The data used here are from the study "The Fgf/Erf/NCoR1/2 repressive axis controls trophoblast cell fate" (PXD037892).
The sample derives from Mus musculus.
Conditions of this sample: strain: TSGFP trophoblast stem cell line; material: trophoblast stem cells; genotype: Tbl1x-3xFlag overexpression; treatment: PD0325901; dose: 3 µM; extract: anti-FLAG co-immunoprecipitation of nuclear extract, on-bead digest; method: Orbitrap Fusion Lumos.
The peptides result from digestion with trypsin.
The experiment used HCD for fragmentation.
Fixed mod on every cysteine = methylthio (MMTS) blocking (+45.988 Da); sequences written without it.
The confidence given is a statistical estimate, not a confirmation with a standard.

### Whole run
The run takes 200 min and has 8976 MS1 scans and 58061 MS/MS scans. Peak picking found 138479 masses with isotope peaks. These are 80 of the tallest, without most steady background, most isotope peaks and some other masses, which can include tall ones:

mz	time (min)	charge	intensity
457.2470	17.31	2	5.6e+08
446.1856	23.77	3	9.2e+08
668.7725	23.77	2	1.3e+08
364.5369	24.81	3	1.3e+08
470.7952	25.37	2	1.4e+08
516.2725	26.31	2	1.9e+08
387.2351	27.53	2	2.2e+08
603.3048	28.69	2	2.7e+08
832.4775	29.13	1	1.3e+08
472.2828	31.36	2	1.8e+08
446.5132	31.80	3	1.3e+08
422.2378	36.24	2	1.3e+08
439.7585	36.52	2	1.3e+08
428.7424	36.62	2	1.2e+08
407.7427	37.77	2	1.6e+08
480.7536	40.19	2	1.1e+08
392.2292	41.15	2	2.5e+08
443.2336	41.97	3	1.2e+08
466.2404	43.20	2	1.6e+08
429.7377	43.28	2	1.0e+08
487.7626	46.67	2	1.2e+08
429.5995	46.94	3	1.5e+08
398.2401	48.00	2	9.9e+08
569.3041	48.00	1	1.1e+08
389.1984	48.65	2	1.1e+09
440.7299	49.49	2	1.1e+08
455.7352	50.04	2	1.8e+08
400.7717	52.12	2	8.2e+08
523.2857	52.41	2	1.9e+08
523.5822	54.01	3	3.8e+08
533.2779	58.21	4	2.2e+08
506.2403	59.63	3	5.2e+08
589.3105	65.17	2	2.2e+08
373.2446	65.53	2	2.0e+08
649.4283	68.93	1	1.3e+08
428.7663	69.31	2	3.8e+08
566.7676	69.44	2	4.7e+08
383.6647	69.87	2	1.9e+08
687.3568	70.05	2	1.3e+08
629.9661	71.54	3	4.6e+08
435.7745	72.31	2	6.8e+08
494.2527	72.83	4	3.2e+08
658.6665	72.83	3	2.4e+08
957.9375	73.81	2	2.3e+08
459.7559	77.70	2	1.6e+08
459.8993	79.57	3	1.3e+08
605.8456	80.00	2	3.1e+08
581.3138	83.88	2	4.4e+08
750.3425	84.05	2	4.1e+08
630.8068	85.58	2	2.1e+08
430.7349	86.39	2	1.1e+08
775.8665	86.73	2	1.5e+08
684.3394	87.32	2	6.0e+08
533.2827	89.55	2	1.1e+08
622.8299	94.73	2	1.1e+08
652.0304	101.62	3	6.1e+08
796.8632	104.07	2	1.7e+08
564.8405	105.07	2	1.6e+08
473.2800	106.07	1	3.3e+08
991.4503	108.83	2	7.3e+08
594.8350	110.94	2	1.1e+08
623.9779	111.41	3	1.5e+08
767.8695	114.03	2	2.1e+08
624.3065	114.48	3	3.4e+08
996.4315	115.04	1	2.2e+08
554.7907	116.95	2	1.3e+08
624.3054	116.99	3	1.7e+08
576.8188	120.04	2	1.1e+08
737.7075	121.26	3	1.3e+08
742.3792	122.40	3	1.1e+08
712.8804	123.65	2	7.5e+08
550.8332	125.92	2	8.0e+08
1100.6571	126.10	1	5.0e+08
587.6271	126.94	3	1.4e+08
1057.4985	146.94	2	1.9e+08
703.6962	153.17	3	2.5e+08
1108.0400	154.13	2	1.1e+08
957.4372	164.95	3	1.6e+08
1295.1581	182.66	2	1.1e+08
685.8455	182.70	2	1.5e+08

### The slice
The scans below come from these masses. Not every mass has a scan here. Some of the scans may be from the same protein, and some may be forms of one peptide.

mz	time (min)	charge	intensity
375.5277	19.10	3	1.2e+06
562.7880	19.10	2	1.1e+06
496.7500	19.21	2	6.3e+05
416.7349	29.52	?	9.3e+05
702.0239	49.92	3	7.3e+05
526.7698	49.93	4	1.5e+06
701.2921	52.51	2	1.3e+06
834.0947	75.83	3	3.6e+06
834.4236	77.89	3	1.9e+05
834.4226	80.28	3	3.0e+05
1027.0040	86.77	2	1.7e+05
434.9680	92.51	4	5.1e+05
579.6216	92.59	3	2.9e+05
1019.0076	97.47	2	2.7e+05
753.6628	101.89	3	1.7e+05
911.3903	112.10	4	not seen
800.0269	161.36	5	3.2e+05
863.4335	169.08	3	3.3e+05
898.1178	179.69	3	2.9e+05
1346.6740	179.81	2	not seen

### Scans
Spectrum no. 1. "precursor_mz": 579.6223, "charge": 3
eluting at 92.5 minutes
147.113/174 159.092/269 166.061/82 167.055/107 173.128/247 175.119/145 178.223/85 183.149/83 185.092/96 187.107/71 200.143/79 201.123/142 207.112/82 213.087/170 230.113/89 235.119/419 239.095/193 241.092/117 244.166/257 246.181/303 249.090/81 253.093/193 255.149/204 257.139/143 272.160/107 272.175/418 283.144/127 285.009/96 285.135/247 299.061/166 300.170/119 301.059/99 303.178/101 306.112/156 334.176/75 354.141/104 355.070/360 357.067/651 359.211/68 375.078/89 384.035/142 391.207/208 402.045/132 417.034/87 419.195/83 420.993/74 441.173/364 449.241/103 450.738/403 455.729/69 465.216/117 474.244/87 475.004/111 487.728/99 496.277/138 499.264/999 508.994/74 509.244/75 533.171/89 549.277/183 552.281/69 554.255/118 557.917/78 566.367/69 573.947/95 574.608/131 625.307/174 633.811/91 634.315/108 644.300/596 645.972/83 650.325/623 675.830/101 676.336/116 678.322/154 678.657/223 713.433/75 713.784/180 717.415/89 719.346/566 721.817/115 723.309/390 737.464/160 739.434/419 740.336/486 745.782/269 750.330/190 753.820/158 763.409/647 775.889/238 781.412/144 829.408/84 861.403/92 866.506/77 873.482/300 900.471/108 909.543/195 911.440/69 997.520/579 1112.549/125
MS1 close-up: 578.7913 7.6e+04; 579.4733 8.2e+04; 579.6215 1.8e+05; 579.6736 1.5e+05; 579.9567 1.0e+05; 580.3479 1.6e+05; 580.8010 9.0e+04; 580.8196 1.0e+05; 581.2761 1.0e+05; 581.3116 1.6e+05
Interpretation: WLSTHDPHITWSTR 0.99
Ion assignments: imm(W) 159.092; y1 175.119; a2 272.175; b2 300.170; internal THD 354.141; a3 359.211; b7^2+ 419.195; internal STHD 441.173; y7^2+ 450.738; b8^2+ 487.728; y8^2+ 499.264; y4 549.277; parent-NH3^3+ 573.947; b5 625.307; y5 650.325; y11^2+ 675.830; y11^2+ 13C 676.336; y12^2+ 719.346; b6 740.336; y6 763.409; y13^2+ 775.889; y7 900.471; y8 997.520; y9 1112.549

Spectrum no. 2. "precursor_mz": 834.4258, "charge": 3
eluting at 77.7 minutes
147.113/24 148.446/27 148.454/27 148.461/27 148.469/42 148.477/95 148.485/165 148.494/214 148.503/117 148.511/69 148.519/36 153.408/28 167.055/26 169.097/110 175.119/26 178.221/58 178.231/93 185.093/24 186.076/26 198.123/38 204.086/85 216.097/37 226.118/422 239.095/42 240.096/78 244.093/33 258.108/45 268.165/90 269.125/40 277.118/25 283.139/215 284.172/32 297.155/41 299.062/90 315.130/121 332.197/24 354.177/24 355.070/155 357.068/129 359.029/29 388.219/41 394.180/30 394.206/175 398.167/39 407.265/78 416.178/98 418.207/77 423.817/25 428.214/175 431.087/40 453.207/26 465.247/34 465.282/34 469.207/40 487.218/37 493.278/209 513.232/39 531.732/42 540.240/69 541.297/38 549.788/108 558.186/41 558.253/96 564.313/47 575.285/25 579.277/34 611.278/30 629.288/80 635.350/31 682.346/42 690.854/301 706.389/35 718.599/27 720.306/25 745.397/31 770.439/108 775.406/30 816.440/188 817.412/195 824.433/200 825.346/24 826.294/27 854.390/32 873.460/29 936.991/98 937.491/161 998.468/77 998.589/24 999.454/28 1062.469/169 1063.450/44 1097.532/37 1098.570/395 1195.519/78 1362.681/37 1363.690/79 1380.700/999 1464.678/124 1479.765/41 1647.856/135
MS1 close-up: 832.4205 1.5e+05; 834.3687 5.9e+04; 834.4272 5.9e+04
Interpretation: ASQQ(+0.98)AAAPQPAVPGQPQQGSFVAHK 0.95
Ion assignments: y1 147.113; internal PAV 268.165; b3-H2O 269.125; internal PGQ 283.139; y2 284.172; internal APQ 297.155; internal QPQ 354.177; internal APQP 394.206; b4-H2O 398.167; b4 416.178; b5-H2O 469.207; b5 487.218; internal PQPAV 493.278; b6-H2O 540.240; y10^2+ 549.788; b6 558.253; b7-H2O 611.278; b7 629.288; y13-NH3^2+ 682.346; y13^2+ 690.854; y7 745.397; y16^2+ 824.433; b9 854.390; y8 873.460; y18^2+ 936.991; y18^2+ 13C 937.491; y10 1098.570; y13-H2O 1362.681; y13-NH3 1363.690; y13 1380.700; y14 1479.765; y16 1647.856

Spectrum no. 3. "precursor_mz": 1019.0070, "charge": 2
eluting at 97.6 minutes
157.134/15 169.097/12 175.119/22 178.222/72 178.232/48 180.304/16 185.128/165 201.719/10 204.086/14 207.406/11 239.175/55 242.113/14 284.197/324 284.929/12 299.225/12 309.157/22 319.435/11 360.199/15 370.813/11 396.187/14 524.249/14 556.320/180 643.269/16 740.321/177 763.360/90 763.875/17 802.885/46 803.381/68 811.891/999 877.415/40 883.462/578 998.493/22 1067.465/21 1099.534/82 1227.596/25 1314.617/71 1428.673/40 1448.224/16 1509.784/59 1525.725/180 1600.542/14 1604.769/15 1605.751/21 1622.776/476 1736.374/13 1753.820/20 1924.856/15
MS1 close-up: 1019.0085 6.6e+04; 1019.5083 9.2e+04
Interpretation: ALVMPPNSQTDPTEPVGGAR 0.99
Ion assignments: a2 157.134; y1 175.119; b2 185.128; b3 284.197; internal PPN 309.157; y4 360.199; internal PPNS 396.187; internal PPNSQ 524.249; y6 556.320; internal PNSQTD 643.269; y15^2+ 763.360; y16-H2O^2+ 802.885; y16-NH3^2+ 803.381; y16^2+ 811.891; y17^2+ 877.415; y9 883.462; y10 998.493; y11 1099.534; y12 1227.596; y13 1314.617; y14 1428.673; y15 1525.725; y16-H2O 1604.769; y16-NH3 1605.751; y16 1622.776; y17 1753.820

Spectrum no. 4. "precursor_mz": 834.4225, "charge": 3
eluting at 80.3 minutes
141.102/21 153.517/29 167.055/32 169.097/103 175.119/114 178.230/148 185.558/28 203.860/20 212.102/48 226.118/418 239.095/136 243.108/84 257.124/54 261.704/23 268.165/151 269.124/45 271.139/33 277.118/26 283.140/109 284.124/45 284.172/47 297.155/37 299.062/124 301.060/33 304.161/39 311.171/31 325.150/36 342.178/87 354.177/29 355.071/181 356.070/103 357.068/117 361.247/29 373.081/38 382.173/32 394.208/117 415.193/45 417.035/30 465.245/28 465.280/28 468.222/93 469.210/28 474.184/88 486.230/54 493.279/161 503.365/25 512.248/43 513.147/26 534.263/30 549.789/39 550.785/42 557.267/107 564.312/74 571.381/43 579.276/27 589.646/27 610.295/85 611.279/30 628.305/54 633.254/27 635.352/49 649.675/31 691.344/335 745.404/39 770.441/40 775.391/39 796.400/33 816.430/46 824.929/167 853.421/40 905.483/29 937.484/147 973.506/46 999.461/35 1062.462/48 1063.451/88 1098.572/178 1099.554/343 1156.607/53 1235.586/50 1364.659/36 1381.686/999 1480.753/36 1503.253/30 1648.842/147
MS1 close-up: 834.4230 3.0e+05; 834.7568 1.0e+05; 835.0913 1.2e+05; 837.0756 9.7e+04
The same precursor as scan 2, but 3 min later. A modification may sit on another residue here, which would move the fragments between the two sites. Shared peaks include scan 2's y2, y7, y10 and y10^2+.
Interpretation: ASQQAAAPQPAVPGQ(+0.98)PQQGSFVAHK 0.75; alternatively ASQQAAAPQPAVPGQPQ(+0.98)QGSFVAHK 0.05; alternatively ASQQAAAPQPAVPGQPQQ(+0.98)GSFVAHK 0.05
The site of the modification is ambiguous.
Ion assignments, assuming the first: internal AP-CO 141.102; internal AP 169.097; internal PQ 226.118; internal QQ 257.124; internal PAV 268.165; b3-H2O 269.124; internal QAA 271.139; internal PGQ(+0.98) 284.124; y2 284.172; internal APQ 297.155; internal AAAP 311.171; internal QAAA 342.178; internal PQQ 354.177; internal APQP 394.208; b4 415.193; b5-H2O 468.222; b5-NH3 469.210; b5 486.230; internal PQPAV 493.279; y10^2+ 549.789; b6 557.267; b7-H2O 610.295; b7-NH3 611.279; b7 628.305; y13^2+ 691.344; y7 745.404; y16^2+ 824.929; b9 853.421; y18^2+ 937.484; y10 1098.572; y22-NH3^2+ 1099.554; y13-NH3 1364.659; y13 1381.686; y14 1480.753; y16 1648.842

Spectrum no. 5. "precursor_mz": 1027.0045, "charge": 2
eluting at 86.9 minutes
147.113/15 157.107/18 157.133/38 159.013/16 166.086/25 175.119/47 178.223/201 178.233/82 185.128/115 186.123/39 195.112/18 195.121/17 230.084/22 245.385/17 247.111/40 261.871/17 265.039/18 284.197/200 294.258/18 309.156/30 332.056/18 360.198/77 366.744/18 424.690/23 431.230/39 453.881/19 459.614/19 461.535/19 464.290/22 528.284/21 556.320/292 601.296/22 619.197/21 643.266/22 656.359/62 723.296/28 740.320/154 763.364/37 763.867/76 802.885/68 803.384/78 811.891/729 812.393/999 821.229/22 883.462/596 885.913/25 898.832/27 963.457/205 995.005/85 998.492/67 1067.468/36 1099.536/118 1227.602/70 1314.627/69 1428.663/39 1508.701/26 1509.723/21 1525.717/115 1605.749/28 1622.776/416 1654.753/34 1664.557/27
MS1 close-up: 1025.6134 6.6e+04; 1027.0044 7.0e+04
Against scan 3, the neutral mass is about 15.99 Da heavier. Recurring here: scan 3's y11, y12, y13, y14, y15, y15^2+, y16 and y16^2+.
Interpretation: ALVM(+15.99)PPNSQTDPTEPVGGAR 0.99
Ion assignments: y1-H2O 157.107; a2 157.133; y1 175.119; b2 185.128; internal PP 195.112; internal VM(+15.99) 247.111; b3 284.197; internal PPN 309.156; y4 360.198; b4 431.230; b5-CH4SO 464.290; b5 528.284; y6 556.320; internal PNSQTD 643.266; y15^2+ 763.364; y16-H2O^2+ 802.885; y16-NH3^2+ 803.384; y16^2+ 811.891; y16^2+ 13C 812.393; y9 883.462; parent-CH4SO^2+ 995.005; y10 998.492; y11 1099.536; y12 1227.602; y13 1314.627; y14 1428.663; y15-NH3 1508.701; y15 1525.717; y16-NH3 1605.749; y16 1622.776

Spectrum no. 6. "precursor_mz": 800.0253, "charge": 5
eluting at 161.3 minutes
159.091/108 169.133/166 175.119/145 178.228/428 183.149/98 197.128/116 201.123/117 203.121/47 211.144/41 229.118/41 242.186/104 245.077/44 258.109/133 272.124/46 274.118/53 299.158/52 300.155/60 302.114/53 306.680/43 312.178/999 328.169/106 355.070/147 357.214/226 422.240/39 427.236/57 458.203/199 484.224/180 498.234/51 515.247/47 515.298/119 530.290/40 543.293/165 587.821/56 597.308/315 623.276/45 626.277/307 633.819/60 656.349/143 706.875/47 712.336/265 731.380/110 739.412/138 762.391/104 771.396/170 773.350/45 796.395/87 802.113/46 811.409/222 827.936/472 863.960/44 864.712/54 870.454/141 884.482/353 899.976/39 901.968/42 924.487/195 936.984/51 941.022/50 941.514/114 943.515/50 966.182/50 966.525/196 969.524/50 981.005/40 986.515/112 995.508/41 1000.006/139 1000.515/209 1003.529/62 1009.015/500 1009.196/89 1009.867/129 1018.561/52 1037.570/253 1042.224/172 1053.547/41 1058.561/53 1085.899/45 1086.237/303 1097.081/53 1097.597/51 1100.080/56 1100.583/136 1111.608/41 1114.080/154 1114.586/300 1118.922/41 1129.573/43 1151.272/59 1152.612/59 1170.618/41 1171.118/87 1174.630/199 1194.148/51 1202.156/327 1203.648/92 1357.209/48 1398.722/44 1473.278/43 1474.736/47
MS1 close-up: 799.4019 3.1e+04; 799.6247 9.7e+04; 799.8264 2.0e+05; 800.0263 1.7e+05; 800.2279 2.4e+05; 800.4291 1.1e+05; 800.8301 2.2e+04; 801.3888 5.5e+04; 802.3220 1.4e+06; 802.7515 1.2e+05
Interpretation: IKDWPVMVEAIDGHPIASGPIILETHHLIVDLGDHR at M+2 0.99
Ion assignments: imm(W) 159.091; internal PV-CO 169.133; y1 175.119; internal PI-CO 183.149; internal PV 197.128; internal VE-CO 201.123; internal PI 211.144; internal VE 229.118; b2 242.186; internal DW-CO 274.118; y5^2+ 299.158; internal VEA 300.155; internal DW 302.114; y2 312.178; internal PVM 328.169; b3 357.214; internal PVMV 427.236; y4 484.224; internal DWPV 498.234; a4 515.298; b4 543.293; y10^2+ 587.821; y5 597.308; y11^2+ 656.349; y12^2+ 706.875; y6 712.336; b6 739.412; y13-H2O^2+ 762.391; y13^2+ 771.396; b14^2+ 796.395; y7 811.409; y14^2+ 827.936; b7 870.454; y15^2+ 884.482; y8 924.487; b17^2+ 936.984; y16^2+ 941.022; y27^3+ 966.182; y27^3+ 13C 966.525; b8 969.524; b27^3+ 986.515; b19-H2O^2+ 1000.006; b19-H2O^2+ 13C 1000.515; b19^2+ 1009.015; y28^3+ 1009.196; y9 1037.570; y29^3+ 1042.224; y30^3+ 1085.899; y30^3+ 13C 1086.237; y20^2+ 1097.081; b21^2+ 1114.080; b21^2+ 13C 1114.586; y31^3+ 1118.922; y32^3+ 1151.272; b22^2+ 1170.618; b22^2+ 13C 1171.118; y10 1174.630; y22^2+ 1202.156

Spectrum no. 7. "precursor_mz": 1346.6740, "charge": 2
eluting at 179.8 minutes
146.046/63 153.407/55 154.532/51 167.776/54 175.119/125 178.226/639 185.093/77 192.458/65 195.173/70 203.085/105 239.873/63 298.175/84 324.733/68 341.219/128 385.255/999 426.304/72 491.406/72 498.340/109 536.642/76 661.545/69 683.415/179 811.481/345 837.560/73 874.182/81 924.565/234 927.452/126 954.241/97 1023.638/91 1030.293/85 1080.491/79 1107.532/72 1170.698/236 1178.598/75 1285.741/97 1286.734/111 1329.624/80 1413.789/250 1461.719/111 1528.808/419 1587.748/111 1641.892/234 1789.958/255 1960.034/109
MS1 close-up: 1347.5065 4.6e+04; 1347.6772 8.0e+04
Interpretation: AMIDSGASGNFIDQDFVIQNAIPLR 0.99
Ion assignments: y1 175.119; b2 203.085; internal VIQ 341.219; y3 385.255; y4 498.340; y6 683.415; y7 811.481; y8 924.565; y9 1023.638; y10 1170.698; y11 1285.741; y11 13C 1286.734; y12 1413.789; y13 1528.808; y14 1641.892; y17 1960.034

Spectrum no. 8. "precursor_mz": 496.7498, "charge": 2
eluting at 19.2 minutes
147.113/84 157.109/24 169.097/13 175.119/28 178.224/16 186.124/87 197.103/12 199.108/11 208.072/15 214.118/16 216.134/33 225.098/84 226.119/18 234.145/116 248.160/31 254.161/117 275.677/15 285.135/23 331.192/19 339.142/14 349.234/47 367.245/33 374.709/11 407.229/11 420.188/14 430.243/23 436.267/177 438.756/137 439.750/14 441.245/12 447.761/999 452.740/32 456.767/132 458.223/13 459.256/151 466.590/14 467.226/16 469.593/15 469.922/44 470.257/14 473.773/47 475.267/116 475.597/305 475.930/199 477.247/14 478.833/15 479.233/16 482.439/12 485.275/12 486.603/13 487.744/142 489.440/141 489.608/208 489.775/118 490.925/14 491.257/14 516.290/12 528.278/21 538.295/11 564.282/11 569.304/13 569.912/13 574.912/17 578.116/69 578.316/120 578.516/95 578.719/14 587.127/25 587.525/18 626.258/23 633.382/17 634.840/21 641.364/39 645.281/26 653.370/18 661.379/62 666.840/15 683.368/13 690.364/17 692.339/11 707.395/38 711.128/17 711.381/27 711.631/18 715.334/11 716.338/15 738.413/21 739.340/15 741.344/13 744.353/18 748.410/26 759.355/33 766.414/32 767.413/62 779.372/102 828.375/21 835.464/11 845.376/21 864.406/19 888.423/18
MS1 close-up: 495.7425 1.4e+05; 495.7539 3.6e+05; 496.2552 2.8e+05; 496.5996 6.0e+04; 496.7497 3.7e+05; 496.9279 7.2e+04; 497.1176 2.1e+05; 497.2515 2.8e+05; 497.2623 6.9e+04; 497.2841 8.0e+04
Interpretation: RPLS(+79.97)PQSK 0.99
Ion assignments: y1 147.113; y2-H2O 216.134; internal PQ 226.119; y2 234.145; b2 254.161; b6-H3PO4^2+ 331.192; b3-H2O 349.234; b3 367.245; b7-H3PO4^2+ 374.709; b4-H3PO4 436.267; y4-H2O 441.245; parent-H3PO4^2+ 447.761; y4 459.256; parent-H2O^2+ 487.744; y5-H3PO4 528.278; y5 626.258; y6-H3PO4 641.364; b6-H3PO4 661.379; y7-H3PO4 738.413; y6 739.340; b6-H2O 741.344; b7-H3PO4 748.410; b6 759.355; b7-H2O 828.375

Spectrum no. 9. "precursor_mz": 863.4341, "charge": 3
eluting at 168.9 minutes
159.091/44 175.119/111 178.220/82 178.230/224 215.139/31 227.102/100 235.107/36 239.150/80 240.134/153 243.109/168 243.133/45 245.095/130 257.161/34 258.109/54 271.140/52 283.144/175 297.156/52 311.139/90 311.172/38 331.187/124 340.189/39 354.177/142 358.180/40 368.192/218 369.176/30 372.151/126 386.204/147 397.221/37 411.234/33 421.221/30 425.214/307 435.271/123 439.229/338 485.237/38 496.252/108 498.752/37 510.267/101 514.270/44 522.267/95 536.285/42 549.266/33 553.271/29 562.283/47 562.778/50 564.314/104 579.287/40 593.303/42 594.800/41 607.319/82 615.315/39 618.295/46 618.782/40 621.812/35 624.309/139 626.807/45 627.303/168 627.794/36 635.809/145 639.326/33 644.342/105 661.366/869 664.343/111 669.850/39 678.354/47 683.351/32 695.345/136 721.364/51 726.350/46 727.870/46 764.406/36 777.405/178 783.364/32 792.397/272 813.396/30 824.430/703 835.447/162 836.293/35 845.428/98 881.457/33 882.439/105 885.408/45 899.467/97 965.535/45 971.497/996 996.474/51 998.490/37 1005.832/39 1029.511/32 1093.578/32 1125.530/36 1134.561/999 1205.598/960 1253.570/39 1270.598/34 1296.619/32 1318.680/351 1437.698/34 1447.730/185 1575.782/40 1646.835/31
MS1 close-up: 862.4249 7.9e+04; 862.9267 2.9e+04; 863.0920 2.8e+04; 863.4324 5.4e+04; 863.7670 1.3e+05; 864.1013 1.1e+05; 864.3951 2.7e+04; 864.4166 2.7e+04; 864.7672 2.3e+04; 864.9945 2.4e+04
Interpretation: QKEPM(+15.99)IGVNQELAYFYPELFR 0.95
Ion assignments: y1 175.119; internal EL-CO 215.139; internal EP 227.102; internal AY 235.107; b2-H2O 239.150; b2-NH3 240.134; internal NQ 243.109; internal EL 243.133; internal PM(+15.99) 245.095; b2 257.161; internal QE 258.109; internal GVN 271.140; internal YF-CO 283.144; internal YF 311.139; y5^2+ 331.187; internal PEL 340.189; internal PM(+15.99)I 358.180; b3-H2O 368.192; b3-NH3 369.176; internal NQE 372.151; b3 386.204; y3 435.271; internal NQEL 485.237; internal PM(+15.99)IGV 514.270; b10-H2O^2+ 562.283; b10-NH3^2+ 562.778; y4 564.314; b11-H2O^2+ 626.807; b11^2+ 635.809; y5-NH3 644.342; y5 661.366; b12-H2O^2+ 683.351; b6-NH3 726.350; b13^2+ 727.870; b7-NH3 783.364; y6 824.430; b8-H2O 881.457; b8-NH3 882.439; b8 899.467; y7 971.497; b9-NH3 996.474; y8 1134.561; y9 1205.598; b11 1270.598; y10 1318.680; b13-NH3 1437.698; y11 1447.730; y12 1575.782

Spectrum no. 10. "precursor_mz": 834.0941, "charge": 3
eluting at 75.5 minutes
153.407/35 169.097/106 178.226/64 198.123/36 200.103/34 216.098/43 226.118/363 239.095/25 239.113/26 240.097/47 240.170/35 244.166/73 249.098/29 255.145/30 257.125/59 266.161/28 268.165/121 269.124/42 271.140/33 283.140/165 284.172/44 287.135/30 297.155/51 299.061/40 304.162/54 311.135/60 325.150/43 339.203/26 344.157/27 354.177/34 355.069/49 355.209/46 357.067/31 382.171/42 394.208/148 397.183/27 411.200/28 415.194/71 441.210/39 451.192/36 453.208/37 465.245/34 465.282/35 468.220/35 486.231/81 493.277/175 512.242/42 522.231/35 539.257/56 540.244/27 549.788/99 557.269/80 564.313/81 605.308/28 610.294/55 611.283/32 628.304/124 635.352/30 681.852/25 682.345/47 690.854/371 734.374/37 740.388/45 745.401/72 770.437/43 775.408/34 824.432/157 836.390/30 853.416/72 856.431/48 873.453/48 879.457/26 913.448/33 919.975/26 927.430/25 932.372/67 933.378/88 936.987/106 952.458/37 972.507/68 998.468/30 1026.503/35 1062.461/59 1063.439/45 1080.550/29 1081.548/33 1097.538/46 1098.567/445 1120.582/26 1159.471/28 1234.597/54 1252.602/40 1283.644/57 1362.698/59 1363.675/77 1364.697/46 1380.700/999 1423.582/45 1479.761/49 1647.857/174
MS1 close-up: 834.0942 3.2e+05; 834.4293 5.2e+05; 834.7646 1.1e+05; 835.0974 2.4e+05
Compared with scan 2, the neutral mass is about 1.00 Da lighter. The peaks in common include scan 2's y10, y10^2+, y13, y13^2+, y14, y16, y16^2+ and y18^2+. Moved by the same mass: that scan's b4 to 415.194, b5 to 486.231, b6 to 557.269, b7 to 628.304.
Interpretation: ASQQAAAPQPAVPGQPQQGSFVAHK 0.99
Ion assignments: internal AP 169.097; internal PQ-CO 198.123; internal QA 200.103; internal SQ 216.098; internal PQ 226.118; internal QQ 257.125; y2-H2O 266.161; internal PAV 268.165; b3-H2O 269.124; internal QAA 271.140; internal PGQ 283.140; y2 284.172; b3 287.135; internal APQ 297.155; internal SQQ 344.157; internal QPQ 354.177; y3 355.209; internal APQP 394.208; b4-H2O 397.183; internal GQPQ 411.200; b4 415.194; b5-H2O 468.220; b5 486.231; internal PQPAV 493.277; b6-H2O 539.257; b6-NH3 540.244; y10^2+ 549.788; b6 557.269; y11-NH3^2+ 605.308; b7-H2O 610.294; b7-NH3 611.283; b7 628.304; y13-H2O^2+ 681.852; y13-NH3^2+ 682.345; y13^2+ 690.854; y14^2+ 740.388; y7 745.401; y16^2+ 824.432; b9-NH3 836.390; b9 853.416; y8-NH3 856.431; y8 873.453; y17-H2O^2+ 879.457; y18^2+ 936.987; y19^2+ 972.507; y10-H2O 1080.550; y10-NH3 1081.548; y10 1098.567; b12 1120.582; y12 1283.644; y13-H2O 1362.698; y13-NH3 1363.675; y13 1380.700; y14 1479.761; y16 1647.857

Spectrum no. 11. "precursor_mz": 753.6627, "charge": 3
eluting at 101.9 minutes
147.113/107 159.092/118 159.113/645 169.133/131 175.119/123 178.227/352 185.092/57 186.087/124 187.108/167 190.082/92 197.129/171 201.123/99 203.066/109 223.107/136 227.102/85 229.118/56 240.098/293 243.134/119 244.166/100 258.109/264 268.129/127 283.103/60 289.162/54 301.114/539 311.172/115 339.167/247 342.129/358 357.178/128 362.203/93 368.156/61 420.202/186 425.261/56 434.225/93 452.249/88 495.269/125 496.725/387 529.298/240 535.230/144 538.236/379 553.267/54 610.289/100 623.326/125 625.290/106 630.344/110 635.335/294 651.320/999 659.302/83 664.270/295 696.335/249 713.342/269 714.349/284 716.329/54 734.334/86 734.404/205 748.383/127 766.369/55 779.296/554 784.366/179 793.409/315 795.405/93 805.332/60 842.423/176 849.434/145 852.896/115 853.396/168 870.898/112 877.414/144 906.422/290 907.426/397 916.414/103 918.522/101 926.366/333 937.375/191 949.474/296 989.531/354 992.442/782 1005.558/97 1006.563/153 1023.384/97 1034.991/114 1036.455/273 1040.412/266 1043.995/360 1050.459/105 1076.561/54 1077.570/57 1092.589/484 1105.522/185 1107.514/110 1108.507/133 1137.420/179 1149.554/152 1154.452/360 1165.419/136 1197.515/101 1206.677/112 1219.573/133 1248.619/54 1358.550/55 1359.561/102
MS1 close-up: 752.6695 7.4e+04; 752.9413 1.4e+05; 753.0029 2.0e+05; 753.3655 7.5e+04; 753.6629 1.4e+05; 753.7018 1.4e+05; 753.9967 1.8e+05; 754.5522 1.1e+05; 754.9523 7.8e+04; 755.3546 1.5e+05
Interpretation: RHDELPEDINNFDEDMNR 0.99
Ion assignments: y1 175.119; y2 289.162; internal PED 342.129; y3 420.202; b8^2+ 496.725; y4 535.230; b4 538.236; b9^2+ 553.267; b10^2+ 610.289; a5 623.326; b5 651.320; y5 664.270; y6 779.296; b7 877.414; y7 926.366; b8 992.442; y8-NH3 1023.384; y8 1040.412; b9 1105.522; y9-NH3 1137.420; y9 1154.452; b10 1219.573
Apparently also in the isolation window: DGQISSAIVSSVQSK, charge 2, m/z 753.39; its peaks: y1 147.113; b3 301.114; y3 362.203; y6 635.335; b7 659.302; y7 734.404; y9 918.522; y10 1005.558; y11 1092.589

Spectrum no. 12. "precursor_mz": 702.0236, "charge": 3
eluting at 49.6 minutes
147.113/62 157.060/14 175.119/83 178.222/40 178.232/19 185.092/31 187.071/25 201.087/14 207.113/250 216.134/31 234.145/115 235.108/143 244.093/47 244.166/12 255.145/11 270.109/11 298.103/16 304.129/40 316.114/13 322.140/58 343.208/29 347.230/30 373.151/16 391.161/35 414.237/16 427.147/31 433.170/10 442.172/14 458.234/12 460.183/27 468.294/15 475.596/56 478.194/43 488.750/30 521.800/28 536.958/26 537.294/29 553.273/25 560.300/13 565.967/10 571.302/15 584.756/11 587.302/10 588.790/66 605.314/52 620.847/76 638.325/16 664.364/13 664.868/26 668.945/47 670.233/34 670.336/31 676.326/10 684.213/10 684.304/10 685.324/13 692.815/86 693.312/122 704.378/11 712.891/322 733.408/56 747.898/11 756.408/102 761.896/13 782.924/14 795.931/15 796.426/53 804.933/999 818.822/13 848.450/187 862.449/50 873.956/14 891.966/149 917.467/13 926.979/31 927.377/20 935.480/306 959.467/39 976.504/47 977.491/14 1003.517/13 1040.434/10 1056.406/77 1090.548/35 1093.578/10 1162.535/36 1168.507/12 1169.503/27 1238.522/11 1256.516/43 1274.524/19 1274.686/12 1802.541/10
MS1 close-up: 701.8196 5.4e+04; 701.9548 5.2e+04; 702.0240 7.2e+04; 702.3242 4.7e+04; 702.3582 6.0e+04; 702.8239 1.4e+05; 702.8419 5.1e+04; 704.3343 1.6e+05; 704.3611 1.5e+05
Interpretation: SFSSSPSPSPTPSPHRPPVR 0.99
Ion assignments: y1 175.119; internal SP 185.092; a2 207.113; b2 235.108; b3-H2O 304.129; b3 322.140; b4-H2O 391.161; y4 468.294; b5-H2O 478.194; y9^2+ 521.800; y11^2+ 620.847; y12^2+ 664.364; y13-NH3^2+ 704.378; y13^2+ 712.891; y14-NH3^2+ 747.898; y14^2+ 756.408; y15-H2O^2+ 795.931; y15-NH3^2+ 796.426; y15^2+ 804.933; y16^2+ 848.450; y17^2+ 891.966; y18^2+ 935.480

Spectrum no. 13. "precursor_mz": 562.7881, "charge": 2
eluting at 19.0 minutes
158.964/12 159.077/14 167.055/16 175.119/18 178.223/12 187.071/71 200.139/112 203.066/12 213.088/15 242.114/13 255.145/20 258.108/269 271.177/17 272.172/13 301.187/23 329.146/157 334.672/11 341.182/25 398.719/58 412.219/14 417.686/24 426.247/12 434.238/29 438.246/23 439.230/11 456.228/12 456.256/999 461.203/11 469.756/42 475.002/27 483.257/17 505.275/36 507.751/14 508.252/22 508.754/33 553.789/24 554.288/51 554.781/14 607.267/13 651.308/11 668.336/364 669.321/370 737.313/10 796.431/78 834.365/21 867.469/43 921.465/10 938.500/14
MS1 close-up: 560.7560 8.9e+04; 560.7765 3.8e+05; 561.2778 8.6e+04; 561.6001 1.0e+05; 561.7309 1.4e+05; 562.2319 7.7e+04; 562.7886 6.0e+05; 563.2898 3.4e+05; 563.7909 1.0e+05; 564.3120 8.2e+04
Interpretation: DAAAKPDPSPR 0.99
Ion assignments: a2 159.077; y1 175.119; b2 187.071; internal AK 200.139; internal PD 213.088; y2-NH3 255.145; b3 258.108; internal AAK 271.177; y2 272.172; b4 329.146; y6^2+ 334.672; internal KPD 341.182; y7^2+ 398.719; internal AKPD 412.219; y8^2+ 434.238; y4-H2O 438.246; b5-H2O 439.230; y4 456.256; y9^2+ 469.756; y10^2+ 505.275; parent-H2O^2+ 553.789; b6 554.288; b7-H2O 651.308; y6 668.336; b7 669.321; y7 796.431; y8 867.469; y9 938.500

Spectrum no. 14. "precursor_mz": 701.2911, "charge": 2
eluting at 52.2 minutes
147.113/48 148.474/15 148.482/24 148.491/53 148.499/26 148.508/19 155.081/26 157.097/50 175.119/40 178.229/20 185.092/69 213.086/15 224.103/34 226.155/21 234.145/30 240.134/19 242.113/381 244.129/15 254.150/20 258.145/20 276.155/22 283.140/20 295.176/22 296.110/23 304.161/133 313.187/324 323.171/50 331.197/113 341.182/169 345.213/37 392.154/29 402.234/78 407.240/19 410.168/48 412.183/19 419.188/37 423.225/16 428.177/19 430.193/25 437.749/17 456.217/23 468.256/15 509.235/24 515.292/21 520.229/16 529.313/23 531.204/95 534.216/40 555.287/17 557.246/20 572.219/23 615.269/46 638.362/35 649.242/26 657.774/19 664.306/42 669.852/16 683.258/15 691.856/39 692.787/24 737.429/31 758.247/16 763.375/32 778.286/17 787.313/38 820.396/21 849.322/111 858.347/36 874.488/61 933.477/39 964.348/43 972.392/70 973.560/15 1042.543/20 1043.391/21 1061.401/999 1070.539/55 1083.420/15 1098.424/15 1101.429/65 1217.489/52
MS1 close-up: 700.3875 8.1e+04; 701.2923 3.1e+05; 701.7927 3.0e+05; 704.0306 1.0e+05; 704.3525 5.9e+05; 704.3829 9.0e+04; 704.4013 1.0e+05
Interpretation: SPGVPDAEDDDER 0.99
Ion assignments: internal PG 155.081; a2 157.097; y1 175.119; b2 185.092; internal PD 213.086; b3-H2O 224.103; b3 242.113; internal PGV 254.150; y2 304.161; a4 313.187; b4-H2O 323.171; b4 341.182; y3 419.188; y9^2+ 531.204; y4 534.216; y5 649.242; y12^2+ 657.774; y6 778.286; y7 849.322; y8 964.348; y9-H2O 1043.391; y9 1061.401; b11 1098.424; y11 1217.489

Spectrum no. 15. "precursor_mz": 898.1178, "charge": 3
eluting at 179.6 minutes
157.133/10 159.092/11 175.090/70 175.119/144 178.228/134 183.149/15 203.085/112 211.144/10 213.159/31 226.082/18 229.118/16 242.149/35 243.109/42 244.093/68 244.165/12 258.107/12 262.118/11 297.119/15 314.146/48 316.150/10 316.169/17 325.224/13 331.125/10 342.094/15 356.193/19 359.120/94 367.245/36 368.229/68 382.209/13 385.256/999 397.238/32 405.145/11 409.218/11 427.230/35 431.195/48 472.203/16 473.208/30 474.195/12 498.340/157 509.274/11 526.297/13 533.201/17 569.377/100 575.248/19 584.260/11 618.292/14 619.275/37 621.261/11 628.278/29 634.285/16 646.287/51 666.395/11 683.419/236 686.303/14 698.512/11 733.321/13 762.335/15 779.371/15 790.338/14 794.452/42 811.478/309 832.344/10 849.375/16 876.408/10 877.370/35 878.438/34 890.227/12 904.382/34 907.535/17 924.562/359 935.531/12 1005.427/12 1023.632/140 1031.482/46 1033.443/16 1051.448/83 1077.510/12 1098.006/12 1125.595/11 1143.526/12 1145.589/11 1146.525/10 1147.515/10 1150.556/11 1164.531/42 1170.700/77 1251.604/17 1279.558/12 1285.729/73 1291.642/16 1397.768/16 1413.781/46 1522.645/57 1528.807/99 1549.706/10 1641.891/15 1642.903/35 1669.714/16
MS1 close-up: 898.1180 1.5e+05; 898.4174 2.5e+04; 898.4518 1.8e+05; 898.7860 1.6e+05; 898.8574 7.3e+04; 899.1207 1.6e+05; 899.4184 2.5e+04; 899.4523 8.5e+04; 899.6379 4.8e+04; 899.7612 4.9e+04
Same neutral mass as scan 7, at another charge and at about the same time. The peaks in common include scan 7's y7, y8, y9, y10, y11, y12, y13 and y14.
Interpretation: AMIDSGASGNFIDQDFVIQNAIPLR 0.99
Ion assignments: a2 175.090; y1 175.119; internal IP-CO 183.149; b2 203.085; internal IP 211.144; internal VI 213.159; internal ID 229.118; internal IQ 242.149; internal QN 243.109; internal DQ 244.093; internal NF 262.118; internal QNA 314.146; internal IDS 316.150; b3 316.169; internal DSGA 331.125; internal IQN 356.193; internal DQD 359.120; y3-H2O 367.245; y3-NH3 368.229; y3 385.256; internal IQNA 427.230; b4 431.195; internal IDQD 472.203; y4 498.340; y5 569.377; b6 575.248; a7 618.292; b7-H2O 628.278; b7 646.287; y6-NH3 666.395; y6 683.419; b8 733.321; b9 790.338; y7-NH3 794.452; y7 811.478; b10 904.382; y8-NH3 907.535; y8 924.562; y9 1023.632; b11-H2O 1033.443; b11 1051.448; b12-H2O 1146.525; b12-NH3 1147.515; b12 1164.531; y10 1170.700; b13 1279.558; y11 1285.729; y12 1413.781; b15 1522.645; y13 1528.807; y14 1641.891; b16 1669.714

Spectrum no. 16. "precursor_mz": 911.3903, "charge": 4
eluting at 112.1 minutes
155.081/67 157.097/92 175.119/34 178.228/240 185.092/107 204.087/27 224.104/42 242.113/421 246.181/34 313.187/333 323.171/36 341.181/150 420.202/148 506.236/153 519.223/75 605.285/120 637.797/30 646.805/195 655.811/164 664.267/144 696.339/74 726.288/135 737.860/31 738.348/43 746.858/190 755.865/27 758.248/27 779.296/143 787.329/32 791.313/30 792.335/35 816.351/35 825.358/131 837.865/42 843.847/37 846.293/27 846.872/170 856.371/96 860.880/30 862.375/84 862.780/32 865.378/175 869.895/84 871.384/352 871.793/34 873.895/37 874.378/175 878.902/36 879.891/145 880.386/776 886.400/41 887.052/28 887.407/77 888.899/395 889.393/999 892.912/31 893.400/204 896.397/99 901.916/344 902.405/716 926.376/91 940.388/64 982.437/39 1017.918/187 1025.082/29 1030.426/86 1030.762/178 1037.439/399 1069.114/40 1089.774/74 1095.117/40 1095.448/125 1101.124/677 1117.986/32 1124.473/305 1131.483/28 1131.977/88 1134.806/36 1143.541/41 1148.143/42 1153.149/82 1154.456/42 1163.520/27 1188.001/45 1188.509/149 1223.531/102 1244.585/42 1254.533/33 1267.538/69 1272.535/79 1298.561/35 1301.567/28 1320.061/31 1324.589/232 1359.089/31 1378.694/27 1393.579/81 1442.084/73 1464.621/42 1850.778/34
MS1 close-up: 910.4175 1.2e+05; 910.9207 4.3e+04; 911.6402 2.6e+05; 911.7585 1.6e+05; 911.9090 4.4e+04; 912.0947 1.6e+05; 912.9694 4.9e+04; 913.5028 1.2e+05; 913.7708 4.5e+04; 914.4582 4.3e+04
Interpretation: SPGVPDAEDDDERRHDELPEDINNFDEDMNR at M+1 0.90
Ion assignments: a2 157.097; y1 175.119; b2 185.092; b3-H2O 224.104; b3 242.113; a4 313.187; b4-H2O 323.171; b4 341.181; y3 420.202; y5 664.267; y6 779.296; b21^3+ 792.335; y21^3+ 887.052; y7 926.376; y25^3+ 1030.426; y25^3+ 13C 1030.762; y27^3+ 1101.124; y29^3+ 1153.149; y9 1154.456; b21^2+ 1188.001; b21^2+ 13C 1188.509; y10 1267.538; b23^2+ 1301.567; y15 1850.778

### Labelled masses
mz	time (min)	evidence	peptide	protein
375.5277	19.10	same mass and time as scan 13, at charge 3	DAAAKPDPSPR	Peg10
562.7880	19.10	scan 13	DAAAKPDPSPR	Peg10
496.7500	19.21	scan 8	RPLS(+79.97)PQSK	Zc3h18
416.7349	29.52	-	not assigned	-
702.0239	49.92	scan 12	SFSSSPSPSPTPSPHRPPVR	Zc3h18
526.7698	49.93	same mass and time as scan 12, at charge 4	SFSSSPSPSPTPSPHRPPVR	Zc3h18
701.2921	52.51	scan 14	SPGVPDAEDDDER	Peg10
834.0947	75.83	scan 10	ASQQAAAPQPAVPGQPQQGSFVAHK	Zc3h18
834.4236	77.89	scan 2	ASQQ(+0.98)AAAPQPAVPGQPQQGSFVAHK	Zc3h18
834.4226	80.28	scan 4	ASQQAAAPQPAVPGQ(+0.98)PQQGSFVAHK (site uncertain)	Zc3h18
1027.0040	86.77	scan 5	ALVM(+15.99)PPNSQTDPTEPVGGAR	Peg10
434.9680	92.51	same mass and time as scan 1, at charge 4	WLSTHDPHITWSTR	Peg10
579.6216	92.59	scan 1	WLSTHDPHITWSTR	Peg10
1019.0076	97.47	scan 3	ALVMPPNSQTDPTEPVGGAR	Peg10
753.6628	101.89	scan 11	RHDELPEDINNFDEDMNR	Peg10
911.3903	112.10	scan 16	SPGVPDAEDDDERRHDELPEDINNFDEDMNR at M+1	Peg10
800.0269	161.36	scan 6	IKDWPVMVEAIDGHPIASGPIILETHHLIVDLGDHR at M+2	Peg10
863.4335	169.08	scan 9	QKEPM(+15.99)IGVNQELAYFYPELFR	CSN1S1 of Bos taurus, a contaminant
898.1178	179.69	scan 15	AMIDSGASGNFIDQDFVIQNAIPLR	Peg10
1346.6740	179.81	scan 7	AMIDSGASGNFIDQDFVIQNAIPLR	Peg10

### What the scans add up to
- Scans 1, 3, 5, 6, 7, 11, 13, 14, 15 and 16: 8 peptides of Retrotransposon-derived protein PEG10 (Peg10, Q7TN75). These scans cover residues 30-60, 299-329, 418-478 and 499-512 of its 958 residues.
- Scans 2, 4, 8, 10 and 12: 3 peptides of Zinc finger CCCH domain-containing protein 18 (Zc3h18, Q0P678). These scans cover residues 597-616, 786-810 and 885-892 of its 948 residues.